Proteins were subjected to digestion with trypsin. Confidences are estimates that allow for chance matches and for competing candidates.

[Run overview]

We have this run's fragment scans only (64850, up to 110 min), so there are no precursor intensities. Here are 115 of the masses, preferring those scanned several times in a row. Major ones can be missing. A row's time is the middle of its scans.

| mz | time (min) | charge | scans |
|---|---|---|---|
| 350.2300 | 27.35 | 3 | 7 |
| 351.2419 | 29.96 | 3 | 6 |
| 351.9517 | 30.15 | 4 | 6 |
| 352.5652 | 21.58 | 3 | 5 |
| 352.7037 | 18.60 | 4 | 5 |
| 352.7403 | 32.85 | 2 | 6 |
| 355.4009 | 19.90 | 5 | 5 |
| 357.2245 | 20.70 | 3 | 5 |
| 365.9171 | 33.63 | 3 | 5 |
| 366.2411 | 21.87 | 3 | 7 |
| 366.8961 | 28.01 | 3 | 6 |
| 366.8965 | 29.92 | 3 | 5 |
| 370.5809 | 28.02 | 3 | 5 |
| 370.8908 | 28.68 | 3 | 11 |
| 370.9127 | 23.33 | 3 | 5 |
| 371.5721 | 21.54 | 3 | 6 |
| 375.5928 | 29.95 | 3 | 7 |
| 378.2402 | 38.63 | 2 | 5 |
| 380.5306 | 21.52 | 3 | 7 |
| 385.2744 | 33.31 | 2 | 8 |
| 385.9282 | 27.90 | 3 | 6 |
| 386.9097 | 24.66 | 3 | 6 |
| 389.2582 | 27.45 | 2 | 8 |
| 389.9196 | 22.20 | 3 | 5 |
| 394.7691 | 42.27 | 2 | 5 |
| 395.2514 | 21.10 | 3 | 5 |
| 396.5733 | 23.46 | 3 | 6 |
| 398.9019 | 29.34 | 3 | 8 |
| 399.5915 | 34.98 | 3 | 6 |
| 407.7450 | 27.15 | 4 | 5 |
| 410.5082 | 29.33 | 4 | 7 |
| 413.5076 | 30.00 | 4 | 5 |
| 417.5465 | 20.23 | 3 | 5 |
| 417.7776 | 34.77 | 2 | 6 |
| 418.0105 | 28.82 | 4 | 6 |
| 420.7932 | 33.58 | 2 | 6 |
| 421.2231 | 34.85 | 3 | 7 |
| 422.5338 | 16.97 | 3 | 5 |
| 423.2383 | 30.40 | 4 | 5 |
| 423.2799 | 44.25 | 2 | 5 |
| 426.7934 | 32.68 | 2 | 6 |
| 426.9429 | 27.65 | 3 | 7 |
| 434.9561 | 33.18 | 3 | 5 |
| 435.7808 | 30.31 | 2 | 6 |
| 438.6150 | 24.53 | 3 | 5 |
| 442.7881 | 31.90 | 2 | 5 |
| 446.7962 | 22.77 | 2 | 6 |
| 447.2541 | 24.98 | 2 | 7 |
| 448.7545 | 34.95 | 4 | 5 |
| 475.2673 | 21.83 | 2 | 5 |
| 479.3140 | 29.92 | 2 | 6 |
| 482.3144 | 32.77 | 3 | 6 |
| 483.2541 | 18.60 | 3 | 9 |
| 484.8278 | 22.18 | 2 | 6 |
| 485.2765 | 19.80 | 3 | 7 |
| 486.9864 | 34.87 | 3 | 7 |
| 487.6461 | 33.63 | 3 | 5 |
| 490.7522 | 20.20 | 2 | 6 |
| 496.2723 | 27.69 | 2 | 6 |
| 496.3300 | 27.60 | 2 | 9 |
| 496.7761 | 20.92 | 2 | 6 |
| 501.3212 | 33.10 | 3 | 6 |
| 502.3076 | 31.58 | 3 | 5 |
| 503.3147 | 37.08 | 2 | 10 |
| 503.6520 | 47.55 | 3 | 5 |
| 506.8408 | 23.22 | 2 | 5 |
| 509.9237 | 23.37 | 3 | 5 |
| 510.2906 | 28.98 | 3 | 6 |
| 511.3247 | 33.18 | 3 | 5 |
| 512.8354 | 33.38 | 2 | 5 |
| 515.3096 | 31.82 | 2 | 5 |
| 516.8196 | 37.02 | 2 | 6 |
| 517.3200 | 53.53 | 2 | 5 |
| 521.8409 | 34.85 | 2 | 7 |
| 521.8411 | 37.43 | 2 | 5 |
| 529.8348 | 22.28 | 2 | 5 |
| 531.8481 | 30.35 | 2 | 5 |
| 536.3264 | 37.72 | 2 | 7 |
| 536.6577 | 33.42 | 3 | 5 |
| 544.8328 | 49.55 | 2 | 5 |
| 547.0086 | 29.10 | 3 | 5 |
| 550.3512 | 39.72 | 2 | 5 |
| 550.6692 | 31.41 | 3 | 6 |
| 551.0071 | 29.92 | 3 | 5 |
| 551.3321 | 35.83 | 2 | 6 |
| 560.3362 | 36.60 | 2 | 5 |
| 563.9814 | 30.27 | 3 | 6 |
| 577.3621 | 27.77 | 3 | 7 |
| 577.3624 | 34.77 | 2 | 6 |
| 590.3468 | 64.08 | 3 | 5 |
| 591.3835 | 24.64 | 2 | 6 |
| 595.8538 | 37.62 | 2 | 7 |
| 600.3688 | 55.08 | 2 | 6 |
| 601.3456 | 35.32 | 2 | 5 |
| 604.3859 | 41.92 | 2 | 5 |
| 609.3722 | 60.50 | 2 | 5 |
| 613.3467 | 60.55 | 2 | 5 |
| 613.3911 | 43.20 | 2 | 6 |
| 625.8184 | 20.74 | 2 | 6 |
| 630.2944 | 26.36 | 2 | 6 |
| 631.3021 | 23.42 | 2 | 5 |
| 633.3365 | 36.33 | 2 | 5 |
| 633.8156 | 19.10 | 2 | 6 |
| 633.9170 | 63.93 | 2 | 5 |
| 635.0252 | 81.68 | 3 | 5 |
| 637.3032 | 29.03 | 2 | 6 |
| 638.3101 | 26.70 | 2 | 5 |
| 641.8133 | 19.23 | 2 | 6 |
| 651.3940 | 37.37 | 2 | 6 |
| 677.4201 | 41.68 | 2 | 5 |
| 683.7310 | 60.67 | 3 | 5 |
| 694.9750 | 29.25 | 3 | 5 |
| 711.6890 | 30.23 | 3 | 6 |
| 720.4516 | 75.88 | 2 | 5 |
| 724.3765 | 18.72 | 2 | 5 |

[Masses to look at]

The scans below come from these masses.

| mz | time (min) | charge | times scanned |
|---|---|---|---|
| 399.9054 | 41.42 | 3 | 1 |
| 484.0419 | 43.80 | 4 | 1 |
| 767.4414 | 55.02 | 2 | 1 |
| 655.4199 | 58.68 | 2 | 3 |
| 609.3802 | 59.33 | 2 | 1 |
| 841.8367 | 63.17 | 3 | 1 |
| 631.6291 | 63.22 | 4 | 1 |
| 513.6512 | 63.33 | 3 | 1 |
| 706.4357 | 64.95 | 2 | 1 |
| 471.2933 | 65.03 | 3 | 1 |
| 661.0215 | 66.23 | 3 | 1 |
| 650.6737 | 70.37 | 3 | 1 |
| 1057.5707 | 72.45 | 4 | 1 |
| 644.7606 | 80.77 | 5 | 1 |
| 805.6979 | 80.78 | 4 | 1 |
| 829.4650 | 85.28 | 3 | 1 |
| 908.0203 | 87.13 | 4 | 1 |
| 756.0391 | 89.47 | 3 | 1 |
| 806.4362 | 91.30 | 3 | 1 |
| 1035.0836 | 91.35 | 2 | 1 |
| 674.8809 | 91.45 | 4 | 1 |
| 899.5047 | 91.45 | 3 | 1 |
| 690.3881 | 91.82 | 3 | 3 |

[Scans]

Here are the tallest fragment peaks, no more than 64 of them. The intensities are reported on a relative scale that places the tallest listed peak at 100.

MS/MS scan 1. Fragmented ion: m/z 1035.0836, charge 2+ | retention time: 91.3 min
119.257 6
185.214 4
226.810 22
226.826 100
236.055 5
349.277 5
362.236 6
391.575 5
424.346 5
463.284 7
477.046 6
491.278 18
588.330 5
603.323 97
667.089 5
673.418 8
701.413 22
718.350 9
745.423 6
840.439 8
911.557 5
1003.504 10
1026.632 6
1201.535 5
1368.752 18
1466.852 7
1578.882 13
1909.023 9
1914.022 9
Identified fragments: {"603.323": "y5", "718.350": "y6 +D", "1368.752": "y12", "1578.882": "y14 +PI", "362.236": "b1 +[+304.2071]-G", "491.278": "b2 +E", "588.330": "b3 +P", "701.413": "b4 +I", "911.557": "b6 +PL", "1466.852": "b11", "463.284": "a2", "673.418": "a4"}
Call: [+304.2071]-GEPIPLVLLDDPSPFR 90%

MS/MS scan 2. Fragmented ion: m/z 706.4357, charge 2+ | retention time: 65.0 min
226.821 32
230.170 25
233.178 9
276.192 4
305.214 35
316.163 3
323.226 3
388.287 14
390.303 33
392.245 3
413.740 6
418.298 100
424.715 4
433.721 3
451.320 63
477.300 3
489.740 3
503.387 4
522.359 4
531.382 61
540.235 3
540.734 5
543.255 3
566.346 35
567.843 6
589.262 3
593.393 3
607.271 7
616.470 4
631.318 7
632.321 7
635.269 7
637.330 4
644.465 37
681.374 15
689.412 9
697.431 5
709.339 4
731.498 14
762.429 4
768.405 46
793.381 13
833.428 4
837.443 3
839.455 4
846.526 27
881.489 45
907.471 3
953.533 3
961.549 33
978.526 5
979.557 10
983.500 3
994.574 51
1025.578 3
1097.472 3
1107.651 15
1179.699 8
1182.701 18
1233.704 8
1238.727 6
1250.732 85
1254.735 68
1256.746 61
Identified fragments: {"451.320": "y1 +K[+304.2071]", "566.346": "y2 +D", "681.374": "y3 +D", "768.405": "y4 +S", "881.489": "y5 +L", "994.574": "y6 +I", "418.298": "b1 +[+304.2071]-I", "531.382": "b2 +I", "644.465": "b3 +L", "731.498": "b4 +S", "846.526": "b5 +D", "961.549": "b6 +D", "390.303": "a1", "503.387": "a2", "616.470": "a3", "697.431": "precursor-H2O++", "305.214": "cleaved tag"}
Call: [+304.2071]-IILSDDK[+304.2071] 99%

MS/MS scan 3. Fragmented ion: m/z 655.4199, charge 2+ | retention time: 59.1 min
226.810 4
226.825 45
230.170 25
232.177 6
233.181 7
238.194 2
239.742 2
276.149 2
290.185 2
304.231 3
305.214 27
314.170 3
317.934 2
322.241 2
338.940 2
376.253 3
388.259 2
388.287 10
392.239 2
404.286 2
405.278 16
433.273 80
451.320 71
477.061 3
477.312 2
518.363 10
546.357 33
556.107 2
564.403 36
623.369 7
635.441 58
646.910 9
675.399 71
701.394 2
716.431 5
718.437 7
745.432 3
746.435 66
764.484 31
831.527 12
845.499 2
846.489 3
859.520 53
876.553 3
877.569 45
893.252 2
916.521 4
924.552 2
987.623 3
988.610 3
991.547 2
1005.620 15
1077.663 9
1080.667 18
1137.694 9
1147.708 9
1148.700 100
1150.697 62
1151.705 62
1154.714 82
Identified fragments: {"451.320": "y1 +K[+304.2071]", "564.403": "y2 +L", "635.441": "y3 +A", "764.484": "y4 +E", "376.253": "b1 +[+304.2071]-A", "546.357": "b3 +AV", "675.399": "b4 +E", "746.435": "b5 +A", "859.520": "b6 +L", "518.363": "a3", "718.437": "a5", "831.527": "a6", "646.910": "precursor-NH3++", "314.170": "int(EAL)", "305.214": "cleaved tag"}
Call: [+304.2071]-AAVEALK[+304.2071] 50%

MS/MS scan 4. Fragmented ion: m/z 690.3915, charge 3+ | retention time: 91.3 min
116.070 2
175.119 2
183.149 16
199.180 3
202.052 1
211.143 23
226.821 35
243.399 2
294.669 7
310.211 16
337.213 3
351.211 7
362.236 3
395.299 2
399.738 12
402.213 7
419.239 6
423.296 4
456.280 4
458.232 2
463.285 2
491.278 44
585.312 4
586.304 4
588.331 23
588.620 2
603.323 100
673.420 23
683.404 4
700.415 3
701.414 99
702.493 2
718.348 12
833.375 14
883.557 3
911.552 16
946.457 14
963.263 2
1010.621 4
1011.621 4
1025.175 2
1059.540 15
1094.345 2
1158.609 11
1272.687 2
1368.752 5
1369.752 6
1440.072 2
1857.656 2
Same neutral mass as scan 1, in a different charge state and at about the same time. Recurring here: scan 1's b1, b2, b3, b4, b6, y5, y6 and y12.
Identified fragments: {"175.119": "y1 +R", "419.239": "y3 +PF", "603.323": "y5 +PS", "718.348": "y6 +D", "833.375": "y7 +D", "946.457": "y8 +L", "1059.540": "y9 +L", "1158.609": "y10 +V", "1368.752": "y12 +PL", "362.236": "b1 +[+304.2071]-G", "491.278": "b2 +E", "588.331": "b3 +P", "701.414": "b4 +I", "911.552": "b6 +PL", "1010.621": "b7 +V", "402.213": "y3-NH3", "585.312": "y5-H2O", "586.304": "y5-NH3", "683.404": "b4-H2O", "463.285": "a2", "673.420": "a4", "883.557": "a6", "183.149": "int(PI-CO)", "211.143": "int(PI)", "310.211": "int(PLV)", "423.296": "int(IPLV)", "1011.621": "b7 isotope", "1369.752": "y12 isotope"}
Call: [+304.2071]-GEPIPLVLLDDPSPFR 99%

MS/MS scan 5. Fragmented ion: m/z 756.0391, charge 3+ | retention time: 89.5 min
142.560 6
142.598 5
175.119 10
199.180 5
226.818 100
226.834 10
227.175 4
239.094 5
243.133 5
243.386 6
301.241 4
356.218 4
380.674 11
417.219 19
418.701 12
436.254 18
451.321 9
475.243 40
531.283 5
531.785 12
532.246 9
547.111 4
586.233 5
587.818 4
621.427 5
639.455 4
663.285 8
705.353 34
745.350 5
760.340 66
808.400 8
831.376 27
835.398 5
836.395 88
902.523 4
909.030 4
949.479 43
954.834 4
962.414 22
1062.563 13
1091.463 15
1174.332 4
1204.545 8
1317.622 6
Identified fragments: {"175.119": "y1 +R", "417.219": "y3 +NQ", "532.246": "y4 +D", "663.285": "y5 +M", "760.340": "y6 +P", "380.674": "y6++", "831.376": "y7 +A", "962.414": "y8 +M", "1091.463": "y9 +E", "1204.545": "y10 +L", "1317.622": "y11 +L", "436.254": "b1 +[+304.2071]-M", "705.353": "b4 +PDG", "836.395": "b5 +M", "949.479": "b6 +I", "1062.563": "b7 +L", "808.400": "a5", "199.180": "int(IL-CO)", "227.175": "int(IL)", "243.133": "int(LE)", "356.218": "int(LLE)"}
Call: [+304.2071]-MPDGMILLEMAPMDNQR 99%

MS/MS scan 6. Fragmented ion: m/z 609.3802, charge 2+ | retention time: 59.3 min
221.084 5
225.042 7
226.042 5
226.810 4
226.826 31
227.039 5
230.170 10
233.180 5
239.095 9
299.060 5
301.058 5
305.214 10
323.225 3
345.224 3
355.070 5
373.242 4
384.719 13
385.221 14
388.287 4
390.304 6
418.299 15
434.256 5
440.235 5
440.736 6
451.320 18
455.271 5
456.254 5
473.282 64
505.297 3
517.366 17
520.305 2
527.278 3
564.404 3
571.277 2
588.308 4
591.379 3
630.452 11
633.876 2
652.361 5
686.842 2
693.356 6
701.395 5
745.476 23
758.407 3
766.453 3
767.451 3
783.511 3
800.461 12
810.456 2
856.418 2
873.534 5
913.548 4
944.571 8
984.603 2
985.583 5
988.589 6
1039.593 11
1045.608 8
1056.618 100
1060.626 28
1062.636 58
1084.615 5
Identified fragments: {"345.224": "y3 +AVR", "473.282": "y4 +Q", "588.308": "y5 +D", "701.395": "y6 +I", "800.461": "y7 +V", "418.299": "b1 +[+304.2071]-I", "517.366": "b2 +V", "630.452": "b3 +I", "745.476": "b4 +D", "873.534": "b5 +Q", "944.571": "b6 +A", "455.271": "y4-H2O", "456.254": "y4-NH3", "571.277": "y5-NH3", "390.304": "a1", "305.214": "cleaved tag"}
Call: [+304.2071]-IVIDQAVR 99%

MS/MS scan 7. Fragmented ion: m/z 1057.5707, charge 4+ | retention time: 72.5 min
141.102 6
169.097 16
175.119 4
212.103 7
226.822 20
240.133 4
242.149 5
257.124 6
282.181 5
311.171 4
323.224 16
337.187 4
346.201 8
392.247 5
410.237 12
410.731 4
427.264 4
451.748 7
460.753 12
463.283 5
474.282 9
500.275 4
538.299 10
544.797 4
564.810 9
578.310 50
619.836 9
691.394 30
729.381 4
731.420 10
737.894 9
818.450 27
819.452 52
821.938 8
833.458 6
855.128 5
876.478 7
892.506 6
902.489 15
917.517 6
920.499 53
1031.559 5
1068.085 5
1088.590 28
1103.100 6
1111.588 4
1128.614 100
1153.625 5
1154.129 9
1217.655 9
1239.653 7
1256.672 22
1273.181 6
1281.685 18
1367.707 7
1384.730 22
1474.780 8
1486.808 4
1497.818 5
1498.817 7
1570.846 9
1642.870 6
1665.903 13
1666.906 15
Identified fragments: {"175.119": "y1 +R", "1498.817": "y26++", "1031.559": "b7"}
Call: [+304.2071]-LQGEAMPSLLQSPFFSALLMFNAVAMGLRIVQRMR 15%; [+304.2071]-DTATFN[+0.9840]LPFISLGQVGEGK[+304.2071]LM[+15.9949]VIGNPHYNSILR 10%

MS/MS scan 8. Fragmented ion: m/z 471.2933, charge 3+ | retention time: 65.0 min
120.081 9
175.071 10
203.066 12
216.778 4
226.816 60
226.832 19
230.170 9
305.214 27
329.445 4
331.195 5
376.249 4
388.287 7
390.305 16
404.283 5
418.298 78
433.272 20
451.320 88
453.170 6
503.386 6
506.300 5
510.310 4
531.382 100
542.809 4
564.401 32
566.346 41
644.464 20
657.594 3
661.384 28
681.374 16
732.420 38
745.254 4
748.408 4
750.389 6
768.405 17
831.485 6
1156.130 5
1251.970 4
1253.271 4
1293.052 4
Same neutral mass as scan 2, in a different charge state and at about the same time. Recurring here: scan 2's b1, b2, b3, y1, y2, y3 and y4.
Identified fragments: {"451.320": "y1 +K[+304.2071]", "566.346": "y2 +D", "681.374": "y3 +D", "768.405": "y4 +S", "418.298": "b1 +[+304.2071]-I", "531.382": "b2 +I", "644.464": "b3 +L", "750.389": "y4-H2O", "390.305": "a1", "503.386": "a2", "175.071": "int(SD-CO)", "203.066": "int(SD)", "305.214": "cleaved tag"}
Call: [+304.2071]-IILSDDK[+304.2071] 99%

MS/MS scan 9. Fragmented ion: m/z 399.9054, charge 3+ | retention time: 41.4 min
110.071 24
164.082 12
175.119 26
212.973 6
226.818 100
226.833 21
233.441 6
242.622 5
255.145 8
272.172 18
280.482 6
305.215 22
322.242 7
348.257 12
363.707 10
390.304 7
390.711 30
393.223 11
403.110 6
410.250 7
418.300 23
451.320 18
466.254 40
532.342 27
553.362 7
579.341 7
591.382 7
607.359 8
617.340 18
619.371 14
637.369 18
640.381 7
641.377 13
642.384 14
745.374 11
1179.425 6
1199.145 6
Identified fragments: {"175.119": "y1 +R", "272.172": "y2 +P", "466.254": "y4 +GH", "579.341": "y5 +L", "390.711": "y7++ +NS", "418.300": "b1 +[+304.2071]-L", "532.342": "b2 +N", "619.371": "b3 +S", "255.145": "y2-NH3", "390.304": "a1", "591.382": "a3", "110.071": "imm H", "305.215": "cleaved tag"}
Call: [+304.2071]-LNSLGHPR 99%

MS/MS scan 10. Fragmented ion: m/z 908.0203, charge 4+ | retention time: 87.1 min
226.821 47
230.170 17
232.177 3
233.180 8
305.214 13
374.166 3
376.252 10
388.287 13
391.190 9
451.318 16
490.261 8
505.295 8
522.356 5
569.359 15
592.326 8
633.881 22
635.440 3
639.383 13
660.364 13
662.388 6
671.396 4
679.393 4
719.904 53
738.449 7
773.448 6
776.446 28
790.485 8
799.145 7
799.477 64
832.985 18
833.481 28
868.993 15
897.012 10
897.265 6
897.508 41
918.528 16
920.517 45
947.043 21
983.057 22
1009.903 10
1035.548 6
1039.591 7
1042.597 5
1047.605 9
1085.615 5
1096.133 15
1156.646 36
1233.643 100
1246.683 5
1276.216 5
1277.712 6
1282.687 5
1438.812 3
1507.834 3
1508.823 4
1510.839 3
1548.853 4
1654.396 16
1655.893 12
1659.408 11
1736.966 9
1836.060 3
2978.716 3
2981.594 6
Identified fragments: {"391.190": "y3 +SER", "490.261": "y4 +V", "660.364": "y6 +GI", "773.448": "y7 +L", "920.517": "y8 +F", "1035.548": "y9 +D", "1233.643": "y11 +PT", "833.481": "y12++ +K[+304.2071]", "1736.966": "y13 +A", "868.993": "y13++", "1836.060": "y14 +V", "918.528": "y14++", "983.057": "y15++ +E", "1039.591": "y16++ +L", "1096.133": "y17++ +I", "1246.683": "y20++ +EGD", "376.252": "b1 +[+304.2071]-A", "505.295": "b2 +E", "592.326": "b3 +S", "569.359": "b5++ +LK[+304.2071]", "633.881": "b6++ +E", "662.388": "b7++ +G", "1438.812": "b8 +D", "719.904": "b8++", "776.446": "b9++ +I", "832.985": "b10++ +L", "897.508": "b11++ +E", "947.043": "b12++ +V", "799.477": "b14+++ +AK[+304.2071]", "374.166": "y3-NH3", "1510.839": "y22-NH3++", "305.214": "cleaved tag"}
Call: [+304.2071]-AESLK[+304.2071]EGDILEVAK[+304.2071]PTDFLGIVSER 99%

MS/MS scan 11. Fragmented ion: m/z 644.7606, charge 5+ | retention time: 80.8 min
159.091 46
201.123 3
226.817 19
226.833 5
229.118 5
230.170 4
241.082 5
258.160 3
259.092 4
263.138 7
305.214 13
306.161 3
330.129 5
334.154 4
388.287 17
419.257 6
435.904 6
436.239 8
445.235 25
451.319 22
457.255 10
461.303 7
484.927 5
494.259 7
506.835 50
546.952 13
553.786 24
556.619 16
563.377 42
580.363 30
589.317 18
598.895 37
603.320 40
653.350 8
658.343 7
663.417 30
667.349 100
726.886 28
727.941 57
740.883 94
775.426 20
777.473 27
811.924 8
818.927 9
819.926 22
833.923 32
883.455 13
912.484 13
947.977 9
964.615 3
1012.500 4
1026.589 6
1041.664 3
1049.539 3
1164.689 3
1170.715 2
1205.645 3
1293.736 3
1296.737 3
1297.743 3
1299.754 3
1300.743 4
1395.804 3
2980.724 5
Identified fragments: {"451.319": "y1 +K[+304.2071]", "580.363": "y2 +E", "506.835": "y3++ +K[+304.2071]", "563.377": "y4++ +L", "598.895": "y5++ +A", "663.417": "y6++ +E", "727.941": "y7++ +E", "777.473": "y8++ +V", "419.257": "b1 +[+304.2071]-N", "775.426": "b4 +IQD", "912.484": "b5 +H", "1049.539": "b6 +H", "553.786": "b7++ +G", "603.320": "b8++ +V", "667.349": "b9++ +Q", "445.235": "b9+++", "740.883": "b10++ +F", "494.259": "b10+++", "833.923": "b11++ +W", "883.455": "b12++ +V", "947.977": "b13++ +E", "1012.500": "b14++ +E", "658.343": "b9-H2O++", "201.123": "int(VE-CO)", "229.118": "int(VE)", "241.082": "int(EE-H2O)", "259.092": "int(EE)", "306.161": "int(FW-CO)", "330.129": "int(EEA)", "334.154": "int(FW)", "159.091": "imm W", "305.214": "cleaved tag"}
Call: [+304.2071]-NIQDHHGVQFWVEEALK[+304.2071]EK[+304.2071] 99%

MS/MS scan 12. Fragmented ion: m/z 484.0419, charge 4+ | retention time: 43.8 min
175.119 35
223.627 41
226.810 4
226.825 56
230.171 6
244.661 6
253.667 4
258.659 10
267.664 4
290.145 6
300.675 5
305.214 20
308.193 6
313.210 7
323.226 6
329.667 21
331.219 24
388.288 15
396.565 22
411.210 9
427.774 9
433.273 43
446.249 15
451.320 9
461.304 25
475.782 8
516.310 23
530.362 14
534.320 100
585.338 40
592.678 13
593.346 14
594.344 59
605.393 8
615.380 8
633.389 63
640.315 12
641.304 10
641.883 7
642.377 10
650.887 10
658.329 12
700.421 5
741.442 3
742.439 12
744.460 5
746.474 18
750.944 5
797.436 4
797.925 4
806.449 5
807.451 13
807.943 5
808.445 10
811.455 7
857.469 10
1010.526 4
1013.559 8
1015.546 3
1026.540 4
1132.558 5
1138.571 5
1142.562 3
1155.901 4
Identified fragments: {"175.119": "y1 +R", "331.219": "y2 +R", "446.249": "y3 +D", "223.627": "y3++", "658.329": "y5 +PD", "329.667": "y5++", "594.344": "y7++ +PK[+304.2071]", "396.565": "y7+++", "650.887": "y8++ +L", "700.421": "y9++ +V", "750.944": "y10++ +T", "433.273": "b1 +[+304.2071]-Q", "534.320": "b2 +T", "633.389": "b3 +V", "746.474": "b4 +L", "744.460": "b8++", "313.210": "y2-H2O", "640.315": "y5-H2O", "641.304": "y5-NH3", "585.338": "y7-H2O++", "641.883": "y8-H2O++", "642.377": "y8-NH3++", "516.310": "b2-H2O", "615.380": "b3-H2O", "605.393": "a3", "530.362": "int(PK[+304.2071])", "742.439": "int(PK[+304.2071]PD)", "857.469": "int(PK[+304.2071]PDD)", "305.214": "cleaved tag"}
Call: [+304.2071]-QTVLPK[+304.2071]PDDRR 99%

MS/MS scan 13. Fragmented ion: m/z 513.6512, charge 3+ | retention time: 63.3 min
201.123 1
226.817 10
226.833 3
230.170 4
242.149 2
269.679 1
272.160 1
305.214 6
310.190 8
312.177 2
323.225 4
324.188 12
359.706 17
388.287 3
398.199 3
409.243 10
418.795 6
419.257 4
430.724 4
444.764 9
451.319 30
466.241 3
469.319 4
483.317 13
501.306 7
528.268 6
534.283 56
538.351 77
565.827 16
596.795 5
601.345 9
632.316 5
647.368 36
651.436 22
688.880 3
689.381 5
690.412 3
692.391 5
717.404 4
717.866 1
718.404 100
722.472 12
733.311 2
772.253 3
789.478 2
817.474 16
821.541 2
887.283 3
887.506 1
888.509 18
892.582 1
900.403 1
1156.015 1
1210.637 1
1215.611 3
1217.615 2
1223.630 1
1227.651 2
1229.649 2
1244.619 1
Identified fragments: {"451.319": "y1 +K[+304.2071]", "538.351": "y2 +S", "269.679": "y2++", "651.436": "y3 +I", "722.472": "y4 +A", "821.541": "y5 +V", "892.582": "y6 +A", "419.257": "b1 +[+304.2071]-N", "534.283": "b2 +D", "647.368": "b3 +I", "718.404": "b4 +A", "817.474": "b5 +V", "888.509": "b6 +A", "690.412": "a4", "789.478": "a5", "201.123": "int(IS)", "242.149": "int(AVA)", "272.160": "int(AIS)", "305.214": "cleaved tag"}
Call: [+304.2071]-NDIAVAISK[+304.2071] 99%

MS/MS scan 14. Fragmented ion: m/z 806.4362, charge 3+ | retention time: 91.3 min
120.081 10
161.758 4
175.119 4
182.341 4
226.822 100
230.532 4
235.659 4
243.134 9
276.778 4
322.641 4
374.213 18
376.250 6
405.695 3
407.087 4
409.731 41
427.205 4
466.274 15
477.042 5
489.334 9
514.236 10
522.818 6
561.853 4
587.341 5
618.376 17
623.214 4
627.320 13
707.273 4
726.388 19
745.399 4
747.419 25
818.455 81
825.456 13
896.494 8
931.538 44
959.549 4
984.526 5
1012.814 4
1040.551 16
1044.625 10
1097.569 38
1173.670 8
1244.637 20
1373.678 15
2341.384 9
Identified fragments: {"175.119": "y1 +R", "427.205": "y3 +HD", "514.236": "y4 +S", "627.320": "y5 +I", "726.388": "y6 +V", "825.456": "y7 +V", "896.494": "y8 +A", "1040.551": "y10 +GS", "1097.569": "y11 +G", "1244.637": "y12 +F", "1373.678": "y13 +E", "376.250": "b1 +[+304.2071]-A", "489.334": "b2 +L", "618.376": "b3 +E", "747.419": "b4 +E", "818.455": "b5 +A", "931.538": "b6 +L", "1044.625": "b7 +L", "1173.670": "b8 +E", "243.134": "int(LE)", "120.081": "imm F"}
Call: [+304.2071]-ALEEALLEFGGSAVVISHDR 99%

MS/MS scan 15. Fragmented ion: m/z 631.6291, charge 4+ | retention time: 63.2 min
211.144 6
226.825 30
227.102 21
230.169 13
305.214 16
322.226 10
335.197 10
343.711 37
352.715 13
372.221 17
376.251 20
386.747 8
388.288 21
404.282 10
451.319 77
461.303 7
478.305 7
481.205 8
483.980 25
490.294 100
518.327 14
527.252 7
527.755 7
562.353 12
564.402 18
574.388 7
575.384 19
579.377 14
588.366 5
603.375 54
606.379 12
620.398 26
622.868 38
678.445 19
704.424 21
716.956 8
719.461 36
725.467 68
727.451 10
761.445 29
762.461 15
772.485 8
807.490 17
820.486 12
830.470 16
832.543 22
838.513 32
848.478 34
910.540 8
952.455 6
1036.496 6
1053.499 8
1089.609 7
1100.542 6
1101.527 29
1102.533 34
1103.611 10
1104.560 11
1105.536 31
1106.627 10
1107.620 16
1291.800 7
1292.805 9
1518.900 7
Identified fragments: {"451.319": "y1 +K[+304.2071]", "564.402": "y2 +L", "678.445": "y3 +N", "807.490": "y4 +E", "620.398": "y5++ +K[+304.2071]", "725.467": "y7++ +PL", "483.980": "y7+++", "838.513": "y9++ +PE", "910.540": "y11++ +GS", "376.251": "b1 +[+304.2071]-A", "490.294": "b2 +N", "603.375": "b3 +I", "704.424": "b4 +T", "761.445": "b5 +G", "848.478": "b6 +S", "716.956": "y7-NH3++", "830.470": "b6-H2O", "575.384": "a3", "820.486": "a6", "211.144": "int(PL)", "227.102": "int(PE)", "562.353": "int(K[+304.2071]E)", "772.485": "int(EPLK[+304.2071])", "305.214": "cleaved tag"}
Call: [+304.2071]-ANITGSPEPLK[+304.2071]ENLK[+304.2071] 99%

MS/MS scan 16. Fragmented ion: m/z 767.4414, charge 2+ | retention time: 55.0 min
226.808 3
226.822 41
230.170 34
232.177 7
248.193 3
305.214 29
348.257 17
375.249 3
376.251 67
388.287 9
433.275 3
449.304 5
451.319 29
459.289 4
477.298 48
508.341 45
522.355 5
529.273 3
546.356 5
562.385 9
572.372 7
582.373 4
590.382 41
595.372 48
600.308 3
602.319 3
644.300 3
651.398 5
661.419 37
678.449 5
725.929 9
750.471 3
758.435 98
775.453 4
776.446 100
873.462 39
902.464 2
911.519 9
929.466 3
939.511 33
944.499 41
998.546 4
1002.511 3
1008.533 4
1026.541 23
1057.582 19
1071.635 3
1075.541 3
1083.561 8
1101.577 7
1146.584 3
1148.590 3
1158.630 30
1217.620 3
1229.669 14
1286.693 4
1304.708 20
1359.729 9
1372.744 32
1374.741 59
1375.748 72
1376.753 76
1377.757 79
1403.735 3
Identified fragments: {"451.319": "y1 +K[+304.2071]", "508.341": "y2 +G", "595.372": "y3 +S", "758.435": "y4 +Y", "873.462": "y5 +D", "944.499": "y6 +A", "1057.582": "y7 +L", "1158.630": "y8 +T", "376.251": "b1 +[+304.2071]-A", "477.298": "b2 +T", "590.382": "b3 +L", "661.419": "b4 +A", "776.446": "b5 +D", "939.511": "b6 +Y", "1026.541": "b7 +S", "1083.561": "b8 +G", "459.289": "b2-H2O", "572.372": "b3-H2O", "1008.533": "b7-H2O", "348.257": "a1", "449.304": "a2", "562.385": "a3", "911.519": "a6", "998.546": "a7", "305.214": "cleaved tag"}
Call: [+304.2071]-ATLADYSGK[+304.2071] 99%

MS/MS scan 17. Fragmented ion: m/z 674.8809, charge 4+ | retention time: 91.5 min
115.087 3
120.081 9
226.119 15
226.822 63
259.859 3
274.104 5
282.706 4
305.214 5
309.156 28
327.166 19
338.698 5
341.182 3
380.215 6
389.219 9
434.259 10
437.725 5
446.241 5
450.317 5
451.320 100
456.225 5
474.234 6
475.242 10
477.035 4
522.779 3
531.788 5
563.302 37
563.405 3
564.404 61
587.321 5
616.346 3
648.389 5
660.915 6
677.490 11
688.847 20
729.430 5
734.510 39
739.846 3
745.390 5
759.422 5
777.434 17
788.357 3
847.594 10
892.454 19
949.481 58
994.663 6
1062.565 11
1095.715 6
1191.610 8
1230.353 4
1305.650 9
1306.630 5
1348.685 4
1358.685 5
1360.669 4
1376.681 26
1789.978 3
Identified fragments: {"451.320": "y1 +K[+304.2071]", "564.404": "y2 +L", "282.706": "y2++", "677.490": "y3 +L", "734.510": "y4 +G", "847.594": "y5 +I", "994.663": "y6 +F", "1095.715": "y7 +T", "660.915": "y9++ +PQ", "434.259": "b1 +[+304.2071]-E", "563.302": "b2 +E", "777.434": "b4 +IT", "892.454": "b5 +D", "949.481": "b6 +G", "1062.565": "b7 +L", "1191.610": "b8 +E", "1305.650": "b9 +N", "1376.681": "b10 +A", "759.422": "b4-H2O", "1358.685": "b10-H2O", "648.389": "a3", "1348.685": "a10", "226.119": "int(PQ)", "274.104": "int(TDG)", "309.156": "int(PQT-H2O)", "327.166": "int(PQT)", "474.234": "int(PQTF)", "587.321": "int(PQTFI)", "120.081": "imm F", "305.214": "cleaved tag"}
Call: [+304.2071]-EEITDGLENAPQTFIGLLK[+304.2071] 99%

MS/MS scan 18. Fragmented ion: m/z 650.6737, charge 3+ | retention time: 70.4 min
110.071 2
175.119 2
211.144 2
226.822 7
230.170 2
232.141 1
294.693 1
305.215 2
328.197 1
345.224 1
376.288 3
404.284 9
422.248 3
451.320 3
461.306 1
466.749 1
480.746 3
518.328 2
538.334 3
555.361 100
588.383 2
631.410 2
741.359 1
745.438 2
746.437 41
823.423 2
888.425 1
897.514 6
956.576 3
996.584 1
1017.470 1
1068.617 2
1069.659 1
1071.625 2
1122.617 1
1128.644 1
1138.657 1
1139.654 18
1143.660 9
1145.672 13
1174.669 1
Identified fragments: {"451.320": "y1 +K[+304.2071]", "588.383": "y2 +H", "294.693": "y2++", "741.359": "b3 +[+304.2071]-EC[+57.0215]F", "888.425": "b4 +F", "1017.470": "b5 +E", "110.071": "imm H", "305.215": "cleaved tag"}
Call: [+304.2071]-EC[+57.0215]FFEPTFHK[+304.2071] 90%
Likely interfering peptide: [+304.2071]-VGGIDPLIGR [z=2] - y1 175.119, y2 232.141, y3 345.224, b2 461.306, b3 518.328, y5 555.361, b4 631.410, b5 746.437, y9 897.514, b7 956.576, b8 1069.659

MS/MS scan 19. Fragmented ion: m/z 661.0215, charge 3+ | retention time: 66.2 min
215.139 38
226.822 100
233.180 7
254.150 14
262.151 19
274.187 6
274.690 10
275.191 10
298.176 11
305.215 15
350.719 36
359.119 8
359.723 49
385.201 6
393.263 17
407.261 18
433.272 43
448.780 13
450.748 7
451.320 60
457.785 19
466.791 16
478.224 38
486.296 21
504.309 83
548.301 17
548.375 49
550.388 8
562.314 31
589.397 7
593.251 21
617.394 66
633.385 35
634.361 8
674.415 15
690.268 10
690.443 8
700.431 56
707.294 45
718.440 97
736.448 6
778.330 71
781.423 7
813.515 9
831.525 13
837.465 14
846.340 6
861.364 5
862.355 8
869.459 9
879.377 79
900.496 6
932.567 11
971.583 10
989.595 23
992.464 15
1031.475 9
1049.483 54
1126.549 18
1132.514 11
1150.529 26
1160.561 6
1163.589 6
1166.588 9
Identified fragments: {"262.151": "y2 +SR", "478.224": "y4 +SE", "593.251": "y5 +D", "707.294": "y6 +N", "778.330": "y7 +A", "879.377": "y8 +T", "992.464": "y9 +L", "1049.483": "y10 +G", "1150.529": "y11 +T", "433.272": "b1 +[+304.2071]-Q", "504.309": "b2 +A", "617.394": "b3 +L", "718.440": "b4 +T", "831.525": "b5 +L", "932.567": "b6 +T", "989.595": "b7 +G", "690.268": "y6-NH3", "861.364": "y8-H2O", "862.355": "y8-NH3", "1031.475": "y10-H2O", "1132.514": "y11-H2O", "486.296": "b2-H2O", "700.431": "b4-H2O", "813.515": "b5-H2O", "971.583": "b7-H2O", "589.397": "a3", "690.443": "a4", "215.139": "int(LT)", "305.215": "cleaved tag"}
Call: [+304.2071]-QALTLTGLTANDSESR 99%

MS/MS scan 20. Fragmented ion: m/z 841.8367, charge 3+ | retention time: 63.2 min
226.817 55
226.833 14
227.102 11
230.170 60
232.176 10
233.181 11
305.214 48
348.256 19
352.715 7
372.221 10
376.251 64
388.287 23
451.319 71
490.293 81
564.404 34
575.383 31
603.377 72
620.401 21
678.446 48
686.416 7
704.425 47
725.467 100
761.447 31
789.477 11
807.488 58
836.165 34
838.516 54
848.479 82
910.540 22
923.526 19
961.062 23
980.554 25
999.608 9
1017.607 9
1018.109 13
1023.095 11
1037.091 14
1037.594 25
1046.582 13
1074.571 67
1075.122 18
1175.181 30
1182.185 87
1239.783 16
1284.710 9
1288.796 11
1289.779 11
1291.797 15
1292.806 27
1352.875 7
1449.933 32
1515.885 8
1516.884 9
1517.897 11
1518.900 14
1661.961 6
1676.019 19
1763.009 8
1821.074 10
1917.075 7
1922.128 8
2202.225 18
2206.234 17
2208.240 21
Same neutral mass as scan 15, in a different charge state and at about the same time. The peaks in common include that scan's y1, y2, y3, y4, y5++, y7++, y9++ and y11++.
Identified fragments: {"451.319": "y1 +K[+304.2071]", "564.404": "y2 +L", "678.446": "y3 +N", "807.488": "y4 +E", "1239.783": "y5 +K[+304.2071]", "620.401": "y5++", "1352.875": "y6 +L", "1449.933": "y7 +P", "725.467": "y7++", "1676.019": "y9 +PE", "838.516": "y9++", "910.540": "y11++ +GS", "961.062": "y12++ +T", "1017.607": "y13++ +I", "376.251": "b1 +[+304.2071]-A", "490.293": "b2 +N", "603.377": "b3 +I", "704.425": "b4 +T", "761.447": "b5 +G", "848.479": "b6 +S", "1074.571": "b8 +PE", "1284.710": "b10 +PL", "923.526": "b12++ +K[+304.2071]E", "980.554": "b13++ +N", "1037.091": "b14++ +L", "789.477": "y4-H2O", "686.416": "b4-H2O", "348.256": "a1", "575.383": "a3", "1046.582": "a8", "836.165": "precursor-NH3+++", "227.102": "int(PE)", "999.608": "int(PLK[+304.2071]ENL)", "305.214": "cleaved tag", "1018.109": "y13++ isotope", "1037.594": "b14++ isotope"}
Call: [+304.2071]-ANITGSPEPLK[+304.2071]ENLK[+304.2071] 99%

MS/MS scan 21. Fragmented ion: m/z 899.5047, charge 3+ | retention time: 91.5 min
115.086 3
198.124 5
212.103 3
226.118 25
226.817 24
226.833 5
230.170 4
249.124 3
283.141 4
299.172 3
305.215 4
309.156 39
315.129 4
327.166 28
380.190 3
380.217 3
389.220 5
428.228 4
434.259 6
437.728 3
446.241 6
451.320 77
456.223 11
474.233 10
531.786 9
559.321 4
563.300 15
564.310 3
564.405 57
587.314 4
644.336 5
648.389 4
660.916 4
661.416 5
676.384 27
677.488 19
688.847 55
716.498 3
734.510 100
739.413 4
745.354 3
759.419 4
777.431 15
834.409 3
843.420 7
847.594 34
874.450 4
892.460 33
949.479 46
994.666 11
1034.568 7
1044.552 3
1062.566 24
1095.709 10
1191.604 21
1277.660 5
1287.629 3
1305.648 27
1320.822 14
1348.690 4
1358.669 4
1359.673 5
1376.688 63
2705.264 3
Same neutral mass as scan 17, at another charge and at about the same time. The peaks in common include that scan's y1, y2, y3, y4, y5, y6, y7 and y9++.
Identified fragments: {"451.320": "y1 +K[+304.2071]", "564.405": "y2 +L", "677.488": "y3 +L", "734.510": "y4 +G", "847.594": "y5 +I", "994.666": "y6 +F", "1095.709": "y7 +T", "1320.822": "y9 +PQ", "660.916": "y9++", "434.259": "b1 +[+304.2071]-E", "563.300": "b2 +E", "676.384": "b3 +I", "777.431": "b4 +T", "892.460": "b5 +D", "949.479": "b6 +G", "1062.566": "b7 +L", "1191.604": "b8 +E", "1305.648": "b9 +N", "1376.688": "b10 +A", "716.498": "y4-H2O", "759.419": "b4-H2O", "874.450": "b5-H2O", "1044.552": "b7-H2O", "1287.629": "b9-H2O", "1358.669": "b10-H2O", "1359.673": "b10-NH3", "648.389": "a3", "1034.568": "a7", "1277.660": "a9", "1348.690": "a10", "198.124": "int(PQ-CO)", "226.118": "int(PQ)", "249.124": "int(TF)", "283.141": "int(NAP)", "309.156": "int(PQT-H2O)", "315.129": "int(ENA)", "327.166": "int(PQT)", "474.233": "int(PQTF)", "644.336": "int(PQTFIG)", "305.215": "cleaved tag", "661.416": "y9++ isotope"}
Call: [+304.2071]-EEITDGLENAPQTFIGLLK[+304.2071] 99%

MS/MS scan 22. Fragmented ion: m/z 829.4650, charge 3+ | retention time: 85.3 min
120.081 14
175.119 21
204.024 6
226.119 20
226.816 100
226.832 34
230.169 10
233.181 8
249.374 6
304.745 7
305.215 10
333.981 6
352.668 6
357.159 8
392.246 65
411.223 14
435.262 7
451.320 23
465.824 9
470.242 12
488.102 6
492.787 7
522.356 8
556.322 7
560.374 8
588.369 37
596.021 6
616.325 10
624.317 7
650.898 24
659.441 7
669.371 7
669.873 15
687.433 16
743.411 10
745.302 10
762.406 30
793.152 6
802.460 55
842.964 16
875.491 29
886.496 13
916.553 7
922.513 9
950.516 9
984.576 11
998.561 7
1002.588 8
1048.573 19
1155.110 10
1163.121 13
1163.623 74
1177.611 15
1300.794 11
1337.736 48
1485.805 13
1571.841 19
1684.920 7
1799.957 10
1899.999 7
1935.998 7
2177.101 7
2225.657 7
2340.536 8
Identified fragments: {"175.119": "y1 +R", "435.262": "y4++ +K[+304.2071]FD", "998.561": "y5 +E", "556.322": "y6++ +I", "1337.736": "y8 +PE", "669.371": "y8++", "1571.841": "y10 +SF", "1684.920": "y11 +I", "842.964": "y11++", "1799.957": "y12 +D", "392.246": "b1 +[+304.2071]-S", "588.369": "b3 +PV", "687.433": "b4 +V", "802.460": "b5 +D", "1002.588": "b7 +IS", "984.576": "b7-H2O", "560.374": "a3", "659.441": "a4", "411.223": "int(PVVD)", "120.081": "imm F", "305.215": "cleaved tag"}
Call: [+304.2071]-SPVVDISFPEIEK[+304.2071]FDR 99%

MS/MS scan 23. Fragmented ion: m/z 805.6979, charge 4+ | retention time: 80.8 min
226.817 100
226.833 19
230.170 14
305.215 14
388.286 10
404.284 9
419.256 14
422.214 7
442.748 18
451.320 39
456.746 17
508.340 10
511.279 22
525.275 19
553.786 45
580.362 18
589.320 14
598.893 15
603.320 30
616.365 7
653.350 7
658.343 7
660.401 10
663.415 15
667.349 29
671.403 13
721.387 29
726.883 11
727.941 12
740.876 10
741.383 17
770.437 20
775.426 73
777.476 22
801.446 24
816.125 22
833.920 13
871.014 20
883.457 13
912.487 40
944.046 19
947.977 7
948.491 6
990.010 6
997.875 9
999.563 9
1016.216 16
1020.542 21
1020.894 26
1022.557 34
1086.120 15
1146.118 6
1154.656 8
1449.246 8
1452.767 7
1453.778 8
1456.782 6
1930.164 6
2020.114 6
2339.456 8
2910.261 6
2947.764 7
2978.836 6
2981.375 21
The same neutral mass as scan 11, in a different charge state and at about the same time. The peaks in common include scan 11's b12++, b13++, y1, y2, y5++, y6++, y7++ and y8++.
Identified fragments: {"451.320": "y1 +K[+304.2071]", "580.362": "y2 +E", "598.893": "y5++ +ALK[+304.2071]", "663.415": "y6++ +E", "727.941": "y7++ +E", "777.476": "y8++ +V", "944.046": "y10++ +FW", "1086.120": "y13++ +GVQ", "1154.656": "y14++ +H", "419.256": "b1 +[+304.2071]-N", "660.401": "b3 +IQ", "775.426": "b4 +D", "912.487": "b5 +H", "456.746": "b5++", "525.275": "b6++ +H", "553.786": "b7++ +G", "603.320": "b8++ +V", "667.349": "b9++ +Q", "833.920": "b11++ +FW", "883.457": "b12++ +V", "947.977": "b13++ +E", "999.563": "y11-NH3++", "658.343": "b9-H2O++", "801.446": "precursor-NH3++++", "422.214": "int(HGVQ)", "305.215": "cleaved tag"}
Call: [+304.2071]-NIQDHHGVQFWVEEALK[+304.2071]EK[+304.2071] 99%

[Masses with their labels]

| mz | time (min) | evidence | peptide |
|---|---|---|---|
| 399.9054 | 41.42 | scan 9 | [+304.2071]-LNSLGHPR |
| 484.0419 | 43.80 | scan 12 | [+304.2071]-QTVLPK[+304.2071]PDDRR |
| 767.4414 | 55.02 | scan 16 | [+304.2071]-ATLADYSGK[+304.2071] |
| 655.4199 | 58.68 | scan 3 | [+304.2071]-AAVEALK[+304.2071] (only a guess) |
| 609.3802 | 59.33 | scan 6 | [+304.2071]-IVIDQAVR |
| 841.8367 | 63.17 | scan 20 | [+304.2071]-ANITGSPEPLK[+304.2071]ENLK[+304.2071] |
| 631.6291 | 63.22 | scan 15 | [+304.2071]-ANITGSPEPLK[+304.2071]ENLK[+304.2071] |
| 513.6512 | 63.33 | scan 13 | [+304.2071]-NDIAVAISK[+304.2071] |
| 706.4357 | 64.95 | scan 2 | [+304.2071]-IILSDDK[+304.2071] |
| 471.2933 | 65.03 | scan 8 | [+304.2071]-IILSDDK[+304.2071] |
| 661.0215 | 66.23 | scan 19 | [+304.2071]-QALTLTGLTANDSESR |
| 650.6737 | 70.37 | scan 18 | [+304.2071]-EC[+57.0215]FFEPTFHK[+304.2071] |
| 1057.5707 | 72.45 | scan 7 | [+304.2071]-LQGEAMPSLLQSPFFSALLMFNAVAMGLRIVQRMR (only a guess) |
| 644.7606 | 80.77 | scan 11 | [+304.2071]-NIQDHHGVQFWVEEALK[+304.2071]EK[+304.2071] |
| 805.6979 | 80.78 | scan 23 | [+304.2071]-NIQDHHGVQFWVEEALK[+304.2071]EK[+304.2071] |
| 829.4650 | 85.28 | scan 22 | [+304.2071]-SPVVDISFPEIEK[+304.2071]FDR |
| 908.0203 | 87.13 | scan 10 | [+304.2071]-AESLK[+304.2071]EGDILEVAK[+304.2071]PTDFLGIVSER |
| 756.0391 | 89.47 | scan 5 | [+304.2071]-MPDGMILLEMAPMDNQR |
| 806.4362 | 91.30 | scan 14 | [+304.2071]-ALEEALLEFGGSAVVISHDR |
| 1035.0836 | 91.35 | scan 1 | [+304.2071]-GEPIPLVLLDDPSPFR |
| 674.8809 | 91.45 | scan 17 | [+304.2071]-EEITDGLENAPQTFIGLLK[+304.2071] |
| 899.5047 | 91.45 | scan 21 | [+304.2071]-EEITDGLENAPQTFIGLLK[+304.2071] |
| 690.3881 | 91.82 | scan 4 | [+304.2071]-GEPIPLVLLDDPSPFR |